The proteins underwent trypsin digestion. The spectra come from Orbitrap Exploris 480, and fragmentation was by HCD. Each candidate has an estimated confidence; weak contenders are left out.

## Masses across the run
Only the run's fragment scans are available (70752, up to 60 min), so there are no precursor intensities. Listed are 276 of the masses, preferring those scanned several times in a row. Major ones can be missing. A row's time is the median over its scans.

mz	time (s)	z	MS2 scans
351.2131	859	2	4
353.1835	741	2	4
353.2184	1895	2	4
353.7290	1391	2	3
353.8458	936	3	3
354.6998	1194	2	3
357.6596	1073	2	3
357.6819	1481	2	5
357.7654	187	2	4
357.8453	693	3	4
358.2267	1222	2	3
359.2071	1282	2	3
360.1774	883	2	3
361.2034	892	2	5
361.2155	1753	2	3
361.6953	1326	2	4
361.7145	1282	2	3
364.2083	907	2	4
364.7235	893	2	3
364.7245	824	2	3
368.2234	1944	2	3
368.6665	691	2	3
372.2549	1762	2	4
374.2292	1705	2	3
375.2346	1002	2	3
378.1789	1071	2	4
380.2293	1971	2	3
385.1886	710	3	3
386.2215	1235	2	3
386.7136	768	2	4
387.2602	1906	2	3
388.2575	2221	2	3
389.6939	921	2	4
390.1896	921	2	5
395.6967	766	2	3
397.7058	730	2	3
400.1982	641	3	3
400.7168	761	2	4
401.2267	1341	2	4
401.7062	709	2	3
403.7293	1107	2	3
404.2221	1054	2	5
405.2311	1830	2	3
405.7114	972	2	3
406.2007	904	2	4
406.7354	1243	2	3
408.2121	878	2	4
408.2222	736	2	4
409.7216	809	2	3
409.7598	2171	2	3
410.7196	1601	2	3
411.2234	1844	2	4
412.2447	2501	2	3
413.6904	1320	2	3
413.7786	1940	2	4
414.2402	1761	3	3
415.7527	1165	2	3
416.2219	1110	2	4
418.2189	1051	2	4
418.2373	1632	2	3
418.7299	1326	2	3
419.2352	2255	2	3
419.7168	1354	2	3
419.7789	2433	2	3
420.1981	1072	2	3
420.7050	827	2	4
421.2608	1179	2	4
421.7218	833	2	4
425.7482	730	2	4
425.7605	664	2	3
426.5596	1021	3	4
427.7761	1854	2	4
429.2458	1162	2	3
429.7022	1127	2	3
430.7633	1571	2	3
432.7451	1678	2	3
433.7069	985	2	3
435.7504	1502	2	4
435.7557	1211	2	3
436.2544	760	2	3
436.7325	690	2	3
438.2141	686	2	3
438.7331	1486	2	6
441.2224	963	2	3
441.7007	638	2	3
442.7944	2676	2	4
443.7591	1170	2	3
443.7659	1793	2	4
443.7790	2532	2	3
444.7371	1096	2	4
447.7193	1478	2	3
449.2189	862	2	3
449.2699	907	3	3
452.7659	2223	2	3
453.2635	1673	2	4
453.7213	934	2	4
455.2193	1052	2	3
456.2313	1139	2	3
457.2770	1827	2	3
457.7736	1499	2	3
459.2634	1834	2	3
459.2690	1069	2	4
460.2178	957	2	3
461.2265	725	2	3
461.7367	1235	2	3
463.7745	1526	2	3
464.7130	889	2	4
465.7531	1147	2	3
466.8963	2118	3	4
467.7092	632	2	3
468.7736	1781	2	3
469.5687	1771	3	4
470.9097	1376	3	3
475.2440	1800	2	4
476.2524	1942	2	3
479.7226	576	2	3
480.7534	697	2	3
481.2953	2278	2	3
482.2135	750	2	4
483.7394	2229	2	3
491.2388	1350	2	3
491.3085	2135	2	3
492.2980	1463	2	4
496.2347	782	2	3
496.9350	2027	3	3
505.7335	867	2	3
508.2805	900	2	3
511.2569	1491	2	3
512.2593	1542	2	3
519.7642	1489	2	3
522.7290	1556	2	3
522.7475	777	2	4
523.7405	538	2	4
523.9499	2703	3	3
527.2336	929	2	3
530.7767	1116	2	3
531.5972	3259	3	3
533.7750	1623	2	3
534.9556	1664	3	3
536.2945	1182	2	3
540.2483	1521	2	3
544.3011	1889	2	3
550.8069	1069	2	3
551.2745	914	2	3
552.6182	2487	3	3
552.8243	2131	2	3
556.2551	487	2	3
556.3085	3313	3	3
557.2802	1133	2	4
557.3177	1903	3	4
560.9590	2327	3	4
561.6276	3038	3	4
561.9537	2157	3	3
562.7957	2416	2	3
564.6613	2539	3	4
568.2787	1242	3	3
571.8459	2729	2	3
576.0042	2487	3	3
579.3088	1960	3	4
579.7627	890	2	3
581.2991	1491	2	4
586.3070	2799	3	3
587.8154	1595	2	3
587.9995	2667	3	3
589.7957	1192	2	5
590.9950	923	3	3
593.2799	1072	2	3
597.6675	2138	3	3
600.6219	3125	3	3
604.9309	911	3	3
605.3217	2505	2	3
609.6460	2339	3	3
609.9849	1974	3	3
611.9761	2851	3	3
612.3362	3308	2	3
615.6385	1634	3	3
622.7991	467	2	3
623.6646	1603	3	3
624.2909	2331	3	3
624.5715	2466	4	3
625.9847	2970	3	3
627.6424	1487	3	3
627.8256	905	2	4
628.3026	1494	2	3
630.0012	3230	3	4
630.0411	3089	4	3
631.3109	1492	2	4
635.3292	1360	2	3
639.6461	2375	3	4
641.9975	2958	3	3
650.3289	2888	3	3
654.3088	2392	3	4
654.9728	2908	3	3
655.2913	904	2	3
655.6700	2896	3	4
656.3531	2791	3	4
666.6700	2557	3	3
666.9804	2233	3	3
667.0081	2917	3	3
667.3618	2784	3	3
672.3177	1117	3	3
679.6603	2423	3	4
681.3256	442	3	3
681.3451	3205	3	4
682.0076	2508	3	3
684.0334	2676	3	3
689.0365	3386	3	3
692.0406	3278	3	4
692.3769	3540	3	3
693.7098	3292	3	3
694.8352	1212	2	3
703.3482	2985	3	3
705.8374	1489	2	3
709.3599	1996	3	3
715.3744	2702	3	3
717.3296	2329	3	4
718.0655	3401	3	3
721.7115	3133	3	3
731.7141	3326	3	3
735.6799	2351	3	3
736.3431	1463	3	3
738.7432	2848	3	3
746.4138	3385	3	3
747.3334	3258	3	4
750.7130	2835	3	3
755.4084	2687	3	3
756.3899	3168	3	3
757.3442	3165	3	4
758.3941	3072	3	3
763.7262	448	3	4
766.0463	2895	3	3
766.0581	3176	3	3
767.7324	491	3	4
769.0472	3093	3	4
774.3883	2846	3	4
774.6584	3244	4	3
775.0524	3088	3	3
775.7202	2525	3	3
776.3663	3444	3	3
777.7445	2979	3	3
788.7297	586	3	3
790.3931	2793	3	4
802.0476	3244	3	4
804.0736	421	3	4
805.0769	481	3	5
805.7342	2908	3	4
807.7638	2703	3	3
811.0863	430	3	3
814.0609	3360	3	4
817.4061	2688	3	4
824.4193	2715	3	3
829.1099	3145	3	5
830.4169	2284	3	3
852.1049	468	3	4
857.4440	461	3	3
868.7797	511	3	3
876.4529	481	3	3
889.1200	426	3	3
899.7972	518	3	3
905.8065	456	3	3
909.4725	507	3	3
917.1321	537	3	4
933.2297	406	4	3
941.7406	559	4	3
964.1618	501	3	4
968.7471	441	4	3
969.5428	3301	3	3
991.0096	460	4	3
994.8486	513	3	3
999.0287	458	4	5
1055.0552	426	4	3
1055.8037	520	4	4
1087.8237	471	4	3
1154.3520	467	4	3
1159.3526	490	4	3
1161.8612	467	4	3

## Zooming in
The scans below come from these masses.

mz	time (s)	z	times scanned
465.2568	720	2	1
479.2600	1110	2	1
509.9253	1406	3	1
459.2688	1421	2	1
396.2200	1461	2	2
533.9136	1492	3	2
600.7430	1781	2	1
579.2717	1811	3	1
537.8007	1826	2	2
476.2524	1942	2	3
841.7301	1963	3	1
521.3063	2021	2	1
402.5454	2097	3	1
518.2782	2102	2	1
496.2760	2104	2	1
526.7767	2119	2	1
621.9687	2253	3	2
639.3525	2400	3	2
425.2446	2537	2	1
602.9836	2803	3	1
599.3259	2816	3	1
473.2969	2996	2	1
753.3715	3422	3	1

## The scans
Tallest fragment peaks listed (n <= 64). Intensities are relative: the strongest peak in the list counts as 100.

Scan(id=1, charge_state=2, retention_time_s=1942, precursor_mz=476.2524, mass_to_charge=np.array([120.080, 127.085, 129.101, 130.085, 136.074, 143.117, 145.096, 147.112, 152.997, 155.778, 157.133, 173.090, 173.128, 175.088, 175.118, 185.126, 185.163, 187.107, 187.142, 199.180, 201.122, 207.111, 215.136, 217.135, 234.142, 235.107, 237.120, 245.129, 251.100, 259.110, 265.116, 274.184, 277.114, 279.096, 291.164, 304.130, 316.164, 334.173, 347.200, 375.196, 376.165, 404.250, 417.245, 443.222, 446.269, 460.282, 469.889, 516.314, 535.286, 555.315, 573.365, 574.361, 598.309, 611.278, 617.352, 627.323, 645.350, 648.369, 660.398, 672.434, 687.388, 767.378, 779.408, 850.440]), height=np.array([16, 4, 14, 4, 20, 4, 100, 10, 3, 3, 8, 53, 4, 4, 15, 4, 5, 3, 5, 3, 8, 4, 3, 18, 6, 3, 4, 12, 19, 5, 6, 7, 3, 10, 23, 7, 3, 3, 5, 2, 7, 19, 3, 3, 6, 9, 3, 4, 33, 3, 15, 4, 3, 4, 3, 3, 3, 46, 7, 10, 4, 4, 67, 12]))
Best match: TAMLMLGSK
Confidence: 99%
Peaks accounted for: 147.112 is y1 | 234.142 is y2 | 291.164 is y3 | 404.250 is y4 | 535.286 is y5 | 648.369 is y6 | 779.408 is y7 | 850.440 is y8 | 173.090 is b2 | 304.130 is b3 | 129.101 is y1-H2O | 130.085 is y1-NH3 | 145.096 is a2 | 217.135 is internal-ML-CO | 245.129 is internal-ML | 316.164 is internal-AML

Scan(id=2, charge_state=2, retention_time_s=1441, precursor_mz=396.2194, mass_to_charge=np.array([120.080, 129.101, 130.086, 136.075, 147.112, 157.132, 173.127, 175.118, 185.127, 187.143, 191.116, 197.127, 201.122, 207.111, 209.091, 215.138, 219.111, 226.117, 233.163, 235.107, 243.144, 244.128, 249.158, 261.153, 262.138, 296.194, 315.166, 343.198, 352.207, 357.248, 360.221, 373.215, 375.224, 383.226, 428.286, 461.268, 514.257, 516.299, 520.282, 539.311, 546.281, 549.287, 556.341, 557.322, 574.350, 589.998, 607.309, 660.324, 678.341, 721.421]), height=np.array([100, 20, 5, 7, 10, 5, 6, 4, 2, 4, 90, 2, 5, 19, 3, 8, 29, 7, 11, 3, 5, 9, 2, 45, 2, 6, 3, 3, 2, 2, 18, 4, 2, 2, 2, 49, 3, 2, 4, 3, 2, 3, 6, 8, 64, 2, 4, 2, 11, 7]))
Best match: not identified

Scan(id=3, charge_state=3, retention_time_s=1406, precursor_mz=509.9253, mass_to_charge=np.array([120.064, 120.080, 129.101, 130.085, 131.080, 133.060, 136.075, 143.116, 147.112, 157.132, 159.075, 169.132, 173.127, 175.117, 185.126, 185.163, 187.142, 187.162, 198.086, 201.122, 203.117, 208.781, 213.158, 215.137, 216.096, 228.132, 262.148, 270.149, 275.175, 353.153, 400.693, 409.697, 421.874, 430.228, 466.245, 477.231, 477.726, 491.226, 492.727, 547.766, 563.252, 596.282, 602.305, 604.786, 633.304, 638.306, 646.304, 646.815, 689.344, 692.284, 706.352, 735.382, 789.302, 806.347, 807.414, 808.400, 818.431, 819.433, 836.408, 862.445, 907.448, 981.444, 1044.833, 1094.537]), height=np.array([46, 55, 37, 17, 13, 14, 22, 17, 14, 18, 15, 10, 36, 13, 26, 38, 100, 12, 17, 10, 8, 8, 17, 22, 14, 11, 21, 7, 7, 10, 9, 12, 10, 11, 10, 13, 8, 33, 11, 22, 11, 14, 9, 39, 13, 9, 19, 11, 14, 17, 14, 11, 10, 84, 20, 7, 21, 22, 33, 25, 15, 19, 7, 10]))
Best match: TNHIGHTGYLNTVT
Confidence: 99%
Peaks accounted for: 120.064 is y1 | 216.096 is b2 | 353.153 is b3 | 409.697 is b8++ | 981.444 is b9 | 491.226 is b9++ | 1094.537 is b10 | 547.766 is b10++ | 604.786 is b11++ | 201.122 is y2-H2O | 198.086 is b2-H2O | 400.693 is b8-H2O++ | 596.282 is b11-NH3++ | 646.304 is b12-H2O++ | 136.075 is immonium Y

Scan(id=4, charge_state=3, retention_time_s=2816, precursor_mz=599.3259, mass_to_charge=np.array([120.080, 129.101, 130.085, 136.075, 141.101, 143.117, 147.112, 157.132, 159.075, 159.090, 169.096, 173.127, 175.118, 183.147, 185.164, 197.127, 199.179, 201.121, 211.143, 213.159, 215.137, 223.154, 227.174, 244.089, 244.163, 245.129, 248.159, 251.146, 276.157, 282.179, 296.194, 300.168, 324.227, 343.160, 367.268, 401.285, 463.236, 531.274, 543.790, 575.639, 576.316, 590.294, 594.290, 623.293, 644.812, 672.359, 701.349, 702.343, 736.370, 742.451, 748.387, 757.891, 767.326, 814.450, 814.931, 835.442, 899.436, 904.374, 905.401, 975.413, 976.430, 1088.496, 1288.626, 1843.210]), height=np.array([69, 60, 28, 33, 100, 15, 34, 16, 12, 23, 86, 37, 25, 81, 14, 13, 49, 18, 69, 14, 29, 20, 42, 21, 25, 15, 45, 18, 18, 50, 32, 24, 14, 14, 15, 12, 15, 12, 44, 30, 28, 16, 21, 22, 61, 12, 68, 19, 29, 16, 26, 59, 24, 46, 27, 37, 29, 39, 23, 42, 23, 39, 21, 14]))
Best match: unknown

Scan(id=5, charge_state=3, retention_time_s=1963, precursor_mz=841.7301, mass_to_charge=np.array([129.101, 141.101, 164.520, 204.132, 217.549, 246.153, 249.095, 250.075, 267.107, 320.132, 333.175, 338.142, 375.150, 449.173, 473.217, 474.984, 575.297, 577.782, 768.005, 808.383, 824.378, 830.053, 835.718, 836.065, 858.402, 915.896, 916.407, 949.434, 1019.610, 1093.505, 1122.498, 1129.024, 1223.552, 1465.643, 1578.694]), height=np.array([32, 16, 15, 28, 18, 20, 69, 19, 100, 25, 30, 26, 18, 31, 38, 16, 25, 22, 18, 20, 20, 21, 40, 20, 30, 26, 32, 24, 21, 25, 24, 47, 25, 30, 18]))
Best match: EHAELLN[Deamidated]HINQTGNFNDEIEGK
Confidence: 90%
Peaks accounted for: 204.132 is y2 | 333.175 is y3 | 575.297 is y5 | 1122.498 is y10 | 1223.552 is y11 | 1465.643 is y13 | 858.402 is y15++ | 915.896 is y16++ | 1093.505 is y19++ | 1129.024 is y20++ | 267.107 is b2 | 338.142 is b3 | 808.383 is b7 | 473.217 is b8++ | 129.101 is y1-H2O | 249.095 is b2-H2O | 320.132 is b3-H2O | 449.173 is b4-H2O | 577.782 is b10-H2O++ | 835.718 is precursor-H2O+++ | 836.065 is precursor-NH3+++

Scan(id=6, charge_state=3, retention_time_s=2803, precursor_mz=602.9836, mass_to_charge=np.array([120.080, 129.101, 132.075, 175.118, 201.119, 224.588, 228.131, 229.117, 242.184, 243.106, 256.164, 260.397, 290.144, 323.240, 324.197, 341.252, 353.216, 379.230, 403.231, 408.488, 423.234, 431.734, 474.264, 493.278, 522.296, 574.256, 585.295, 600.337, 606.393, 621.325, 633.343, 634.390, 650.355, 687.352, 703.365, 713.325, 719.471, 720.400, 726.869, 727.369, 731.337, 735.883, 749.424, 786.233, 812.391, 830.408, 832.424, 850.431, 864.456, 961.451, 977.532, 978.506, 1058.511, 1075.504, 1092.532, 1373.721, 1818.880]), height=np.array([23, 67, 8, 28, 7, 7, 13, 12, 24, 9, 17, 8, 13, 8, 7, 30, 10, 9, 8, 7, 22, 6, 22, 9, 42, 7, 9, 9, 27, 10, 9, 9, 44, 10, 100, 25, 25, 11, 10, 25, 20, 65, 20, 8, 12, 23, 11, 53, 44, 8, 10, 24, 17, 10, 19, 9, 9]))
Best match: VPSGMTGTVIDVQVFTR
Confidence: 99%
Peaks accounted for: 175.118 is y1 | 423.234 is y3 | 522.296 is y4 | 650.355 is y5 | 749.424 is y6 | 864.456 is y7 | 977.532 is y8 | 731.337 is b8 | 830.408 is b9 | 1058.511 is b11 | 633.343 is y5-NH3 | 713.325 is b8-H2O | 812.391 is b9-H2O | 256.164 is a3 | 474.264 is internal-VQVF | 120.080 is immonium F

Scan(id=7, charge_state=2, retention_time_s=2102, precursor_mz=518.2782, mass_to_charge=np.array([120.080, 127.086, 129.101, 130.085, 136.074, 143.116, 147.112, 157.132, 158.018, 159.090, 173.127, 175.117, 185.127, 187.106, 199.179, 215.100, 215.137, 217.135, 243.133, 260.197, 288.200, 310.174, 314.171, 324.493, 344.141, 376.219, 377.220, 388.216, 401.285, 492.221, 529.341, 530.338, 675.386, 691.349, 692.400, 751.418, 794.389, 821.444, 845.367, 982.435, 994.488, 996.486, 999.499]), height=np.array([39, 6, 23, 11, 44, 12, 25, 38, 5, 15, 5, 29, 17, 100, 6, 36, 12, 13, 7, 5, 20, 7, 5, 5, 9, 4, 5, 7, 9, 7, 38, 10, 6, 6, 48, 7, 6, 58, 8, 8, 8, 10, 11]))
Best match: DVEYGAILR
Confidence: 99%
Peaks accounted for: 175.117 is y1 | 288.200 is y2 | 401.285 is y3 | 529.341 is y5 | 692.400 is y6 | 821.444 is y7 | 215.100 is b2 | 344.141 is b3 | 187.106 is a2 | 157.132 is internal-AI-CO | 185.127 is internal-AI | 136.074 is immonium Y

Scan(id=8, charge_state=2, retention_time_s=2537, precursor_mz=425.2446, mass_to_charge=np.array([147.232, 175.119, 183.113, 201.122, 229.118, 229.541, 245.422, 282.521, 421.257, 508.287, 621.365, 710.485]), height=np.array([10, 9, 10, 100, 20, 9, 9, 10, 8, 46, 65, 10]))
Best match: DIISVFR
Confidence: 85%
Peaks accounted for: 175.119 is y1 | 421.257 is y3 | 508.287 is y4 | 621.365 is y5 | 229.118 is b2 | 201.122 is a2

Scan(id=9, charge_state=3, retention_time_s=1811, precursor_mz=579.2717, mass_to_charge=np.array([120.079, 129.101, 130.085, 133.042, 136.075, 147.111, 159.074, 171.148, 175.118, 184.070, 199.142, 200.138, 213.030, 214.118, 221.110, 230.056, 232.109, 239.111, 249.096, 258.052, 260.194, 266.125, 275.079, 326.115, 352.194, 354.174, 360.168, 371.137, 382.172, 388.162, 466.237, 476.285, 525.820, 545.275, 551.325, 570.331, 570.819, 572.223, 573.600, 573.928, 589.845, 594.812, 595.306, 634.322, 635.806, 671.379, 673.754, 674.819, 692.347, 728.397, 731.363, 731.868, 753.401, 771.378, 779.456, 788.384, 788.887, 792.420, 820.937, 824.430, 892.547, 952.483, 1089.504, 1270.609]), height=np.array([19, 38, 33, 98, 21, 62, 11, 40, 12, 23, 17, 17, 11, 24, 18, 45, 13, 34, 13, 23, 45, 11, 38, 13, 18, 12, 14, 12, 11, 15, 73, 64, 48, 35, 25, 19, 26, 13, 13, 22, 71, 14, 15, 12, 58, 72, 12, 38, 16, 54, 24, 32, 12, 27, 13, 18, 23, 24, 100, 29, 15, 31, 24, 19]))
Best match: C[Carbamidomethyl]NIC[Carbamidomethyl]VHQAC[Carbamidomethyl]YGILK
Confidence: 99%
Peaks accounted for: 147.111 is y1 | 260.194 is y2 | 824.430 is y7 | 952.483 is y8 | 545.275 is y9++ | 594.812 is y10++ | 674.819 is y11++ | 731.363 is y12++ | 788.384 is y13++ | 275.079 is b2 | 388.162 is b3 | 572.223 is b9++ | 129.101 is y1-H2O | 130.085 is y1-NH3 | 258.052 is b2-NH3 | 371.137 is b3-NH3 | 673.754 is b11-NH3++ | 133.042 is a1 | 360.168 is a3 | 573.600 is precursor-NH3+++ | 136.075 is immonium Y | 731.868 is y12++ isotope | 788.887 is y13++ isotope

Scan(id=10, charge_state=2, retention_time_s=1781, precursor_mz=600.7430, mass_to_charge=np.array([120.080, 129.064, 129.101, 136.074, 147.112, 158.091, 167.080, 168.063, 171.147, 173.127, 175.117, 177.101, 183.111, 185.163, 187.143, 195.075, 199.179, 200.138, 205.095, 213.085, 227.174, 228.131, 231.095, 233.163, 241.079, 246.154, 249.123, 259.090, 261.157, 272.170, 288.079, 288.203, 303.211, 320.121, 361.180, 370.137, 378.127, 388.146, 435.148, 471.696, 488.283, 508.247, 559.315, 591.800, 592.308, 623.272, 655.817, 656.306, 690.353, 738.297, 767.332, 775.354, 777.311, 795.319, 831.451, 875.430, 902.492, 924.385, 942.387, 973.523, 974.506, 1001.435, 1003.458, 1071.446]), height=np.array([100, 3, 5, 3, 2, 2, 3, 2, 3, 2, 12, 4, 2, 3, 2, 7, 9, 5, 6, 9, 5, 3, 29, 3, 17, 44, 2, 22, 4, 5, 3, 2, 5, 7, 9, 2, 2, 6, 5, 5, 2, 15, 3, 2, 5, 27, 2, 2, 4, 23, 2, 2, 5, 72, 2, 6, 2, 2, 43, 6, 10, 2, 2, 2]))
Best match: EEFGDDFDAR
Confidence: 99%
Peaks accounted for: 175.117 is y1 | 246.154 is y2 | 361.180 is y3 | 508.247 is y4 | 623.272 is y5 | 738.297 is y6 | 795.319 is y7 | 942.387 is y8 | 471.696 is y8++ | 259.090 is b2 | 158.091 is y1-NH3 | 777.311 is y7-H2O | 241.079 is b2-H2O | 388.146 is b3-H2O | 231.095 is a2 | 177.101 is internal-FG-CO | 205.095 is internal-FG | 288.079 is internal-GDD | 320.121 is internal-FGD | 378.127 is internal-DDF | 435.148 is internal-FGDD | 120.080 is immonium F

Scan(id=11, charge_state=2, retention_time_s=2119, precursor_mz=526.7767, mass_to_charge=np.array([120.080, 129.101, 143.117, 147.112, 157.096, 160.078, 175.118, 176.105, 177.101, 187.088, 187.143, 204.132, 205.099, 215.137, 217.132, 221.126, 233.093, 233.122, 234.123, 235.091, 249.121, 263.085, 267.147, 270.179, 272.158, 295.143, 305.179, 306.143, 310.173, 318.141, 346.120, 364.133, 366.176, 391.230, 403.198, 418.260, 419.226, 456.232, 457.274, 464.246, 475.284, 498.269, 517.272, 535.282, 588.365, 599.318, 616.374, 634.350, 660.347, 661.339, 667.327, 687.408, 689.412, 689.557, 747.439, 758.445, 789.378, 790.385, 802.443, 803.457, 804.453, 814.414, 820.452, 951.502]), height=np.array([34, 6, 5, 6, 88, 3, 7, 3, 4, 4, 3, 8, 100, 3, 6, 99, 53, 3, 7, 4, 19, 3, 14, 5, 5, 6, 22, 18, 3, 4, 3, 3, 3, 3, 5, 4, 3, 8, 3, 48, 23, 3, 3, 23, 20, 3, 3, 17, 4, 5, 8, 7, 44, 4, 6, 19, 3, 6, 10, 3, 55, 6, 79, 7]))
Best match: TMMTLGLTGK
Confidence: 99%
Peaks accounted for: 147.112 is y1 | 204.132 is y2 | 305.179 is y3 | 418.260 is y4 | 475.284 is y5 | 588.365 is y6 | 689.412 is y7 | 820.452 is y8 | 951.502 is y9 | 233.093 is b2 | 364.133 is b3 | 129.101 is y1-H2O | 457.274 is y5-H2O | 802.443 is y8-H2O | 346.120 is b3-H2O | 205.099 is a2 | 272.158 is internal-TLG | 403.198 is internal-MTLG
Another precursor seems to contribute: TFGLVAPGYK [z=2] - 249.121 is b2 | 306.143 is b3 | 310.173 is y2 | 419.226 is b4 | 464.246 is y4 | 535.282 is y5 | 634.350 is y6 | 804.453 is y8

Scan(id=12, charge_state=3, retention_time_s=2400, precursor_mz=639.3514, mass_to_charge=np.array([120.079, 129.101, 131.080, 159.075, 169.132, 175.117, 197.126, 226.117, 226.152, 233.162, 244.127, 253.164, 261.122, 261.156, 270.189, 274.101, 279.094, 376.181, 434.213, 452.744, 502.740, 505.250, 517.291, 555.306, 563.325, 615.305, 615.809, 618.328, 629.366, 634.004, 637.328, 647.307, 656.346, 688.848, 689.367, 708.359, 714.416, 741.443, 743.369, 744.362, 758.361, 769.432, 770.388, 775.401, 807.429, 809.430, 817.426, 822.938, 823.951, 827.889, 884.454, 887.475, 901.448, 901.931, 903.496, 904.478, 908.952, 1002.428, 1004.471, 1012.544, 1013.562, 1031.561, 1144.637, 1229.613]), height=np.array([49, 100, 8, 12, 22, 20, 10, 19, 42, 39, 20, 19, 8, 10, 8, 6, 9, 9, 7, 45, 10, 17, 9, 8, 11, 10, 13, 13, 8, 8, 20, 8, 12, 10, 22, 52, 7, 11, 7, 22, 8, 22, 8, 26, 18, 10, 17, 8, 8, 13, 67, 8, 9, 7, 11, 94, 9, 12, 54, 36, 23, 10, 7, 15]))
Best match: LRPMTGLDKPVASFLDR
Confidence: 99%
Peaks accounted for: 175.117 is y1 | 637.328 is y5 | 708.359 is y6 | 807.429 is y7 | 904.478 is y8 | 452.744 is y8++ | 775.401 is y14++ | 270.189 is b2 | 656.346 is b6 | 769.432 is b7 | 884.454 is b8 | 1012.544 is b9 | 555.306 is b10++ | 253.164 is b2-NH3 | 434.213 is b8-NH3++ | 131.080 is internal-TG-CO | 159.075 is internal-TG | 169.132 is internal-PV-CO | 197.126 is internal-PV | 226.152 is internal-KP | 233.162 is internal-FL-CO | 244.127 is internal-DK | 261.156 is internal-FL | 376.181 is internal-FLD | 120.079 is immonium F

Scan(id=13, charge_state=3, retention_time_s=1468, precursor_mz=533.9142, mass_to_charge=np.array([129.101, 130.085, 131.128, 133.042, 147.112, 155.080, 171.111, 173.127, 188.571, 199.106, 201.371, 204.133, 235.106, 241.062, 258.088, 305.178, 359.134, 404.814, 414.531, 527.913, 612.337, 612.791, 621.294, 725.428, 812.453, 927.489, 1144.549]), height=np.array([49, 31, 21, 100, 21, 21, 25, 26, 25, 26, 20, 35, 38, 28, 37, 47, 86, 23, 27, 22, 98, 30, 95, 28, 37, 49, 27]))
Best match: C[Carbamidomethyl]PTPGC[Carbamidomethyl]N[Deamidated]SLGHLTGK
Confidence: 98%
Peaks accounted for: 147.112 is y1 | 204.133 is y2 | 305.178 is y3 | 612.337 is y6 | 725.428 is y7 | 812.453 is y8 | 927.489 is y9 | 621.294 is y12++ | 414.531 is y12+++ | 258.088 is b2 | 359.134 is b3 | 129.101 is y1-H2O | 130.085 is y1-NH3 | 612.791 is y12-NH3++ | 133.042 is a1 | 527.913 is precursor-H2O+++ | 155.080 is internal-PG | 171.111 is internal-LG | 199.106 is internal-PT

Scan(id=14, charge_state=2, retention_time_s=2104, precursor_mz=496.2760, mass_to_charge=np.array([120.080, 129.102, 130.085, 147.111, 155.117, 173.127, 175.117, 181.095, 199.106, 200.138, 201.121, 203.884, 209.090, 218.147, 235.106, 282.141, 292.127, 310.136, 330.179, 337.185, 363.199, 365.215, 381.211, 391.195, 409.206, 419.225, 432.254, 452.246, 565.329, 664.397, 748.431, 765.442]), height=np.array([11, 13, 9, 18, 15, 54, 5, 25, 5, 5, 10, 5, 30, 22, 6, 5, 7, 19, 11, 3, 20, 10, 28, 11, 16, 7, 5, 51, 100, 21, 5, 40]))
Best match: EPTVLSFAK
Confidence: 99%
Peaks accounted for: 147.111 is y1 | 218.147 is y2 | 365.215 is y3 | 452.246 is y4 | 565.329 is y5 | 664.397 is y6 | 765.442 is y7 | 129.102 is y1-H2O | 130.085 is y1-NH3 | 200.138 is y2-H2O | 201.121 is y2-NH3 | 209.090 is b2-H2O | 310.136 is b3-H2O | 409.206 is b4-H2O | 199.106 is a2 | 235.106 is internal-SF | 419.225 is internal-LSFA | 120.080 is immonium F

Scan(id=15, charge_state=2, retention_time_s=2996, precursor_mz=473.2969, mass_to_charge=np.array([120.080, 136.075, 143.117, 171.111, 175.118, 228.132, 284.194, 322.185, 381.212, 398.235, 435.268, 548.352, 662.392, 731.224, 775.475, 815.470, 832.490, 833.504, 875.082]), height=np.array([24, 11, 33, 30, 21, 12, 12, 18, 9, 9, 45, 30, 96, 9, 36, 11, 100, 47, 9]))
Best match: LGLNLLFR
Confidence: 99%
Peaks accounted for: 175.118 is y1 | 322.185 is y2 | 435.268 is y3 | 548.352 is y4 | 662.392 is y5 | 775.475 is y6 | 832.490 is y7 | 171.111 is b2 | 284.194 is b3 | 398.235 is b4 | 815.470 is y7-NH3 | 381.212 is b4-NH3 | 143.117 is a2 | 228.132 is internal-LN | 120.080 is immonium F

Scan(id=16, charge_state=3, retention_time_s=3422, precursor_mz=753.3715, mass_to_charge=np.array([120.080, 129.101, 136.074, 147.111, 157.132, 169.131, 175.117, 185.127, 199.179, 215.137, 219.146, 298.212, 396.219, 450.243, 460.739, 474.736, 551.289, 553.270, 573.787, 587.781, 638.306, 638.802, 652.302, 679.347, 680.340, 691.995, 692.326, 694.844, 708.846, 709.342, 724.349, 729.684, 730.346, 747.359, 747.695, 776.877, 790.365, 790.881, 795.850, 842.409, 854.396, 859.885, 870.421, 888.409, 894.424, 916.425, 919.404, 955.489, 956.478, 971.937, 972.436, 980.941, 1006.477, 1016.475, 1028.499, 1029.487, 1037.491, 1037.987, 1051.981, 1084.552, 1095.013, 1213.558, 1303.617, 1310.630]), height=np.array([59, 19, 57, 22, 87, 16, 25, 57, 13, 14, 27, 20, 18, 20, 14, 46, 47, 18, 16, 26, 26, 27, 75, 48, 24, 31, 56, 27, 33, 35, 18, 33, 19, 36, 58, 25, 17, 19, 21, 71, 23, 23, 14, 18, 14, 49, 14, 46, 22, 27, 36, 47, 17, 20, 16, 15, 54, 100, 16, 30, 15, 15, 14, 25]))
Best match: ALLELQLEPEELYQTFQR and a calcium ion in place of two protons (+37.947 Da), position not fixed by the fragments
Confidence: 90%
Peaks accounted for: 175.117 is y1 | 450.243 is y3 | 551.289 is y4 | 679.347 is y5 | 842.409 is y6 | 955.489 is y7 | 1084.552 is y8 | 1213.558 is y9 | 1310.630 is y10 | 795.850 is y12++ | 859.885 is y13++ | 916.425 is y14++ | 980.941 is y15++ | 1037.491 is y16++ | 691.995 is y16+++ | 729.684 is y17+++ | 185.127 is b2 | 298.212 is b3 | 1303.617 is b11 | 971.937 is y15-H2O++ | 972.436 is y15-NH3++ | 1028.499 is b9-NH3 | 157.132 is a2 | 747.359 is precursor-H2O+++ | 747.695 is precursor-NH3+++ | 120.080 is immonium F | 136.074 is immonium Y | 692.326 is y16+++ isotope | 1037.987 is y16++ isotope

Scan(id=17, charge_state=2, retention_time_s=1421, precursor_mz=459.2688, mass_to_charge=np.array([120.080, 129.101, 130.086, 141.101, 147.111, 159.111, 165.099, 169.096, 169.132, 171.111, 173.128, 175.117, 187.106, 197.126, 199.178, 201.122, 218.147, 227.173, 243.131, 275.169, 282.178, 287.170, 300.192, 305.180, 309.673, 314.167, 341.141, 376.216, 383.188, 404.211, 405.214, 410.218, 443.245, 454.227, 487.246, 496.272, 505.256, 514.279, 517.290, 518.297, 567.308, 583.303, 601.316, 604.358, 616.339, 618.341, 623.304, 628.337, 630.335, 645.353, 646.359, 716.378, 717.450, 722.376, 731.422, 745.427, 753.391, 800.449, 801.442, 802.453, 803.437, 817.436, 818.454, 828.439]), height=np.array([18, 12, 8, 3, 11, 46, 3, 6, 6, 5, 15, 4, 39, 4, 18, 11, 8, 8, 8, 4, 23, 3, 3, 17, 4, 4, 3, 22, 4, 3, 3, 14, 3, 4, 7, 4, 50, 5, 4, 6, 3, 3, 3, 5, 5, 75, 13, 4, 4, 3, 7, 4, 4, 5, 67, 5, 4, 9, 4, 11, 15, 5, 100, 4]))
Best match: VSLIEASAK
Confidence: 99%
Peaks accounted for: 147.111 is y1 | 218.147 is y2 | 305.180 is y3 | 376.216 is y4 | 505.256 is y5 | 618.341 is y6 | 309.673 is y6++ | 731.422 is y7 | 818.454 is y8 | 187.106 is b2 | 300.192 is b3 | 129.101 is y1-H2O | 130.086 is y1-NH3 | 201.122 is y2-NH3 | 287.170 is y3-H2O | 487.246 is y5-H2O | 601.316 is y6-NH3 | 800.449 is y8-H2O | 169.096 is b2-H2O | 282.178 is b3-H2O | 159.111 is a2 | 199.178 is internal-LI-CO | 227.173 is internal-LI | 243.131 is internal-IE | 314.167 is internal-IEA | 443.245 is internal-SLIE
Another precursor seems to contribute: LGVQIEGAK [z=2] - 171.111 is b2 | 275.169 is y3 | 404.211 is y4 | 517.290 is y5 | 645.353 is y6 | 801.442 is y8

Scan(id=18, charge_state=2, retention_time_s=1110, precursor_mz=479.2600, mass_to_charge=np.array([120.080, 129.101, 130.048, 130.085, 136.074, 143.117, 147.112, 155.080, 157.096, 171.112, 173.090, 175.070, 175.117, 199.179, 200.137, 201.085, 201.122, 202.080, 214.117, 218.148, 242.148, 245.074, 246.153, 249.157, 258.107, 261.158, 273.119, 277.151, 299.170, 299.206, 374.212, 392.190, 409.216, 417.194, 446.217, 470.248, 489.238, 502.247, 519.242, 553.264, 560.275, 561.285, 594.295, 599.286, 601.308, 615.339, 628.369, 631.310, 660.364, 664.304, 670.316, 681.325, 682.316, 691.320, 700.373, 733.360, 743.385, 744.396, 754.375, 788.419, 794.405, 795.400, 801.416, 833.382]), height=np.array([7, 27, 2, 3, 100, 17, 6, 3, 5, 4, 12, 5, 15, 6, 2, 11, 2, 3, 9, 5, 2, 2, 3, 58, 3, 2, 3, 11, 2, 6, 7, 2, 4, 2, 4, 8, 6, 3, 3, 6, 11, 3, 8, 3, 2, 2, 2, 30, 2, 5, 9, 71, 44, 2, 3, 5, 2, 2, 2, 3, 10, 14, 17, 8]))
Best match: GVGIAADAAGR
Confidence: 99%
Peaks accounted for: 175.117 is y1 | 374.212 is y4 | 489.238 is y5 | 560.275 is y6 | 631.310 is y7 | 744.396 is y8 | 801.416 is y9 | 157.096 is b2 | 214.117 is b3 | 129.101 is a2 | 470.248 is precursor-H2O++ | 242.148 is internal-GIA | 258.107 is internal-AAD

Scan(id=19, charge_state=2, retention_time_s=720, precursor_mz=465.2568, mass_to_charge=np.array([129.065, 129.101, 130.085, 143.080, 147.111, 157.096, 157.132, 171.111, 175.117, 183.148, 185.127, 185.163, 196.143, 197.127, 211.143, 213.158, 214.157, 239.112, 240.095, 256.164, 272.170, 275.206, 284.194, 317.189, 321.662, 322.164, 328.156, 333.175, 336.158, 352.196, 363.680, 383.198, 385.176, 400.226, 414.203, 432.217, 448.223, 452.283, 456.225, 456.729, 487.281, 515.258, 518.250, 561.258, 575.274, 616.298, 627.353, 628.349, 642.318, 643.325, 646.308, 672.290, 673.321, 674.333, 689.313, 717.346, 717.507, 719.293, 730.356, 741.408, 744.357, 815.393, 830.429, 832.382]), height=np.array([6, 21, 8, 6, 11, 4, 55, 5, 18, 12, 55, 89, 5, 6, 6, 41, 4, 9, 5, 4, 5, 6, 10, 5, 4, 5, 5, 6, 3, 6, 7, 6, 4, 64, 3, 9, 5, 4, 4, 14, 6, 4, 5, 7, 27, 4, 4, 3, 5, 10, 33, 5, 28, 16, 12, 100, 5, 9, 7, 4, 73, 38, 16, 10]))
Best match: VLAAGGQADK
Confidence: 98%
Peaks accounted for: 147.111 is y1 | 333.175 is y3 | 518.250 is y5 | 575.274 is y6 | 646.308 is y7 | 717.346 is y8 | 830.429 is y9 | 213.158 is b2 | 284.194 is b3 | 129.101 is y1-H2O | 130.085 is y1-NH3 | 185.163 is a2 | 256.164 is internal-LAA

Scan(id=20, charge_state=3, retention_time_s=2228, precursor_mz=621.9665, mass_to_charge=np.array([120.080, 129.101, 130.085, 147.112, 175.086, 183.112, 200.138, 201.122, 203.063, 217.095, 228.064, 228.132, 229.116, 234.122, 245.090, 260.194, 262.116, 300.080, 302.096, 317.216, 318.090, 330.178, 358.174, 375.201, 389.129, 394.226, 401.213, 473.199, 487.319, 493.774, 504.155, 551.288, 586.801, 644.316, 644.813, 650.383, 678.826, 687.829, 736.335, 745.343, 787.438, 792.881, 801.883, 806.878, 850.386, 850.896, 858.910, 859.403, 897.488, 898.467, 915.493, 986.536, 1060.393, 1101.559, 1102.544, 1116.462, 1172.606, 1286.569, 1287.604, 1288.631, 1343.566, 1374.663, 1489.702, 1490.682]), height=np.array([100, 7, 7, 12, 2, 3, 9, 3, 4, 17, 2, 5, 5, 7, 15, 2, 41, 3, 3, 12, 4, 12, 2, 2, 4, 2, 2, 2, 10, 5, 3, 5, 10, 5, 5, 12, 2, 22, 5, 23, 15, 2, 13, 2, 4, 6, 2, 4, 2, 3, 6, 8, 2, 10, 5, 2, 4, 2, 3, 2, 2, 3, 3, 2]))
Best match: FNLDSDADAQHYGIGLK
Confidence: 99%
Peaks accounted for: 147.112 is y1 | 260.194 is y2 | 317.216 is y3 | 487.319 is y5 | 650.383 is y6 | 787.438 is y7 | 394.226 is y7++ | 915.493 is y8 | 986.536 is y9 | 493.774 is y9++ | 1101.559 is y10 | 551.288 is y10++ | 1172.606 is y11 | 586.801 is y11++ | 1287.604 is y12 | 644.316 is y12++ | 1374.663 is y13 | 687.829 is y13++ | 1489.702 is y14 | 745.343 is y14++ | 801.883 is y15++ | 858.910 is y16++ | 262.116 is b2 | 375.201 is b3 | 129.101 is y1-H2O | 130.085 is y1-NH3 | 898.467 is y8-NH3 | 678.826 is y13-H2O++ | 736.335 is y14-H2O++ | 792.881 is y15-H2O++ | 245.090 is b2-NH3 | 358.174 is b3-NH3 | 473.199 is b4-NH3 | 850.386 is b16-H2O++ | 234.122 is a2 | 200.138 is internal-NL-CO | 201.122 is internal-LD-CO | 203.063 is internal-DS | 228.132 is internal-NL | 229.116 is internal-LD | 300.080 is internal-DSD-H2O | 302.096 is internal-DAD | 318.090 is internal-DSD | 389.129 is internal-DSDA | 120.080 is immonium F | 644.813 is y12++ isotope

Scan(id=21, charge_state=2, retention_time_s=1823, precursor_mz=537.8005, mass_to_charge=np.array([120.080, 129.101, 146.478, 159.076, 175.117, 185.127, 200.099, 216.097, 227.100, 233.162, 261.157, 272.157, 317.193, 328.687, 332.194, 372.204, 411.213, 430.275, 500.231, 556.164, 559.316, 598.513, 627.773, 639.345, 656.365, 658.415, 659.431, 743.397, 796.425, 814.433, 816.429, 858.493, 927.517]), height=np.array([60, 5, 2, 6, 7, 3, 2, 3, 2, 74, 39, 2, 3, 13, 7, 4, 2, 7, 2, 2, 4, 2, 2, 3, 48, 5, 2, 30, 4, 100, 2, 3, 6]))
Best match: FLASPEIAAR
Confidence: 99%
Peaks accounted for: 175.117 is y1 | 317.193 is y3 | 430.275 is y4 | 559.316 is y5 | 656.365 is y6 | 328.687 is y6++ | 743.397 is y7 | 372.204 is y7++ | 814.433 is y8 | 927.517 is y9 | 261.157 is b2 | 332.194 is b3 | 639.345 is y6-NH3 | 796.425 is y8-H2O | 233.162 is a2 | 159.076 is internal-AS | 185.127 is internal-LA | 227.100 is internal-PE | 272.157 is internal-LAS | 120.080 is immonium F

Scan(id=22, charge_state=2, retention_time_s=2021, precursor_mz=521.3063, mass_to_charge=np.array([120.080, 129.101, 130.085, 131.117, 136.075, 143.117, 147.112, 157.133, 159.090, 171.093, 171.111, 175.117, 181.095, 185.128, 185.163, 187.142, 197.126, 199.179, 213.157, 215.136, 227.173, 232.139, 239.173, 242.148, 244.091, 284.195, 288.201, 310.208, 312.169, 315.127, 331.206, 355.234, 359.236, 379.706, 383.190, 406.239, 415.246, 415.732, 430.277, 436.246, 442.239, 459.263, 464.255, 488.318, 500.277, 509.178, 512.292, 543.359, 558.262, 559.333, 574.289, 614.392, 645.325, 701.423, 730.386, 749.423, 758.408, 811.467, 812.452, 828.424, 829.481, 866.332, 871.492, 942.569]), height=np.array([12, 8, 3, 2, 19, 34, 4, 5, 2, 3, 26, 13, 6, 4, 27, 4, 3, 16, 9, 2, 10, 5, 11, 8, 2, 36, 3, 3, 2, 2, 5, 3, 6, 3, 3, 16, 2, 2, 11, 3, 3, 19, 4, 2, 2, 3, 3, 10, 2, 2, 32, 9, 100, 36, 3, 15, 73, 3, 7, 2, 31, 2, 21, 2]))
Best match: GLLLADQVGR
Confidence: 99%
Peaks accounted for: 175.117 is y1 | 232.139 is y2 | 331.206 is y3 | 459.263 is y4 | 574.289 is y5 | 645.325 is y6 | 758.408 is y7 | 379.706 is y7++ | 871.492 is y8 | 436.246 is y8++ | 171.111 is b2 | 284.195 is b3 | 442.239 is y4-NH3 | 143.117 is a2 | 512.292 is precursor-H2O++ | 157.133 is internal-LA-CO | 185.128 is internal-LA | 199.179 is internal-LL-CO | 227.173 is internal-LL | 244.091 is internal-DQ | 315.127 is internal-ADQ
Another precursor seems to contribute: VLQSALAAIR [z=2] - 213.157 is b2 | 288.201 is y2 | 359.236 is y3 | 543.359 is y5 | 614.392 is y6 | 701.423 is y7 | 829.481 is y8 | 942.569 is y9

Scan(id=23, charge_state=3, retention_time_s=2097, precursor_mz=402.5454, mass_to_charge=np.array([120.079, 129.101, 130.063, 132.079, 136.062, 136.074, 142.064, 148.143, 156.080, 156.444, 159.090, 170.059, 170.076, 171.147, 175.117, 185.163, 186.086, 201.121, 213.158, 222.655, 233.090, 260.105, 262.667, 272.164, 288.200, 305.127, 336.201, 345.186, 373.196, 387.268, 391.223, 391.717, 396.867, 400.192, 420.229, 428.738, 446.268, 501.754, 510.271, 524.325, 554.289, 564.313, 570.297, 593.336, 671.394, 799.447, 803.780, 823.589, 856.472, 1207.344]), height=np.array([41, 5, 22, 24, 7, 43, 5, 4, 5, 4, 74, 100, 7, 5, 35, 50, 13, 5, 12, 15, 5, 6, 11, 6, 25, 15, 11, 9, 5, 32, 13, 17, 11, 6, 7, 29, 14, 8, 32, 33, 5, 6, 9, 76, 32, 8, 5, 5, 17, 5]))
Best match: WYGQFHVLR
Confidence: 99%
Peaks accounted for: 175.117 is y1 | 288.200 is y2 | 387.268 is y3 | 524.325 is y4 | 262.667 is y4++ | 671.394 is y5 | 336.201 is y5++ | 799.447 is y6 | 856.472 is y7 | 428.738 is y7++ | 510.271 is y8++ | 391.717 is y6-NH3++ | 420.229 is y7-NH3++ | 501.754 is y8-NH3++ | 396.867 is precursor-NH3+++ | 185.163 is internal-VL-CO | 186.086 is internal-GQ | 213.158 is internal-VL | 120.079 is immonium F | 136.074 is immonium Y | 159.090 is immonium W

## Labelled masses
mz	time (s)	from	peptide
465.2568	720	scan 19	VLAAGGQADK
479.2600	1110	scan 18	GVGIAADAAGR
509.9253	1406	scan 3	TNHIGHTGYLNTVT
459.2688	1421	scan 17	VSLIEASAK
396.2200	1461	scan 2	not assigned
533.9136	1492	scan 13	C[Carbamidomethyl]PTPGC[Carbamidomethyl]N[Deamidated]SLGHLTGK
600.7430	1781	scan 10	EEFGDDFDAR
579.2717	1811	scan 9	C[Carbamidomethyl]NIC[Carbamidomethyl]VHQAC[Carbamidomethyl]YGILK
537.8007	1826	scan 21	FLASPEIAAR
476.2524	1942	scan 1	TAMLMLGSK
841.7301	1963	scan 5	EHAELLN[Deamidated]HINQTGNFNDEIEGK
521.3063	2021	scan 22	GLLLADQVGR
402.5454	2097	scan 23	WYGQFHVLR
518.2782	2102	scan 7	DVEYGAILR
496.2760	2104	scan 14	EPTVLSFAK
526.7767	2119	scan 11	TMMTLGLTGK
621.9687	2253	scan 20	FNLDSDADAQHYGIGLK
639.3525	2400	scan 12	LRPMTGLDKPVASFLDR
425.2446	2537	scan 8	DIISVFR
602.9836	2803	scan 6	VPSGMTGTVIDVQVFTR
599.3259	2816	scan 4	not assigned
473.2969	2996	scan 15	LGLNLLFR
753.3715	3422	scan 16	ALLELQLEPEELYQTFQR with a calcium ion in place of two protons (+37.947 Da) (unlocalised)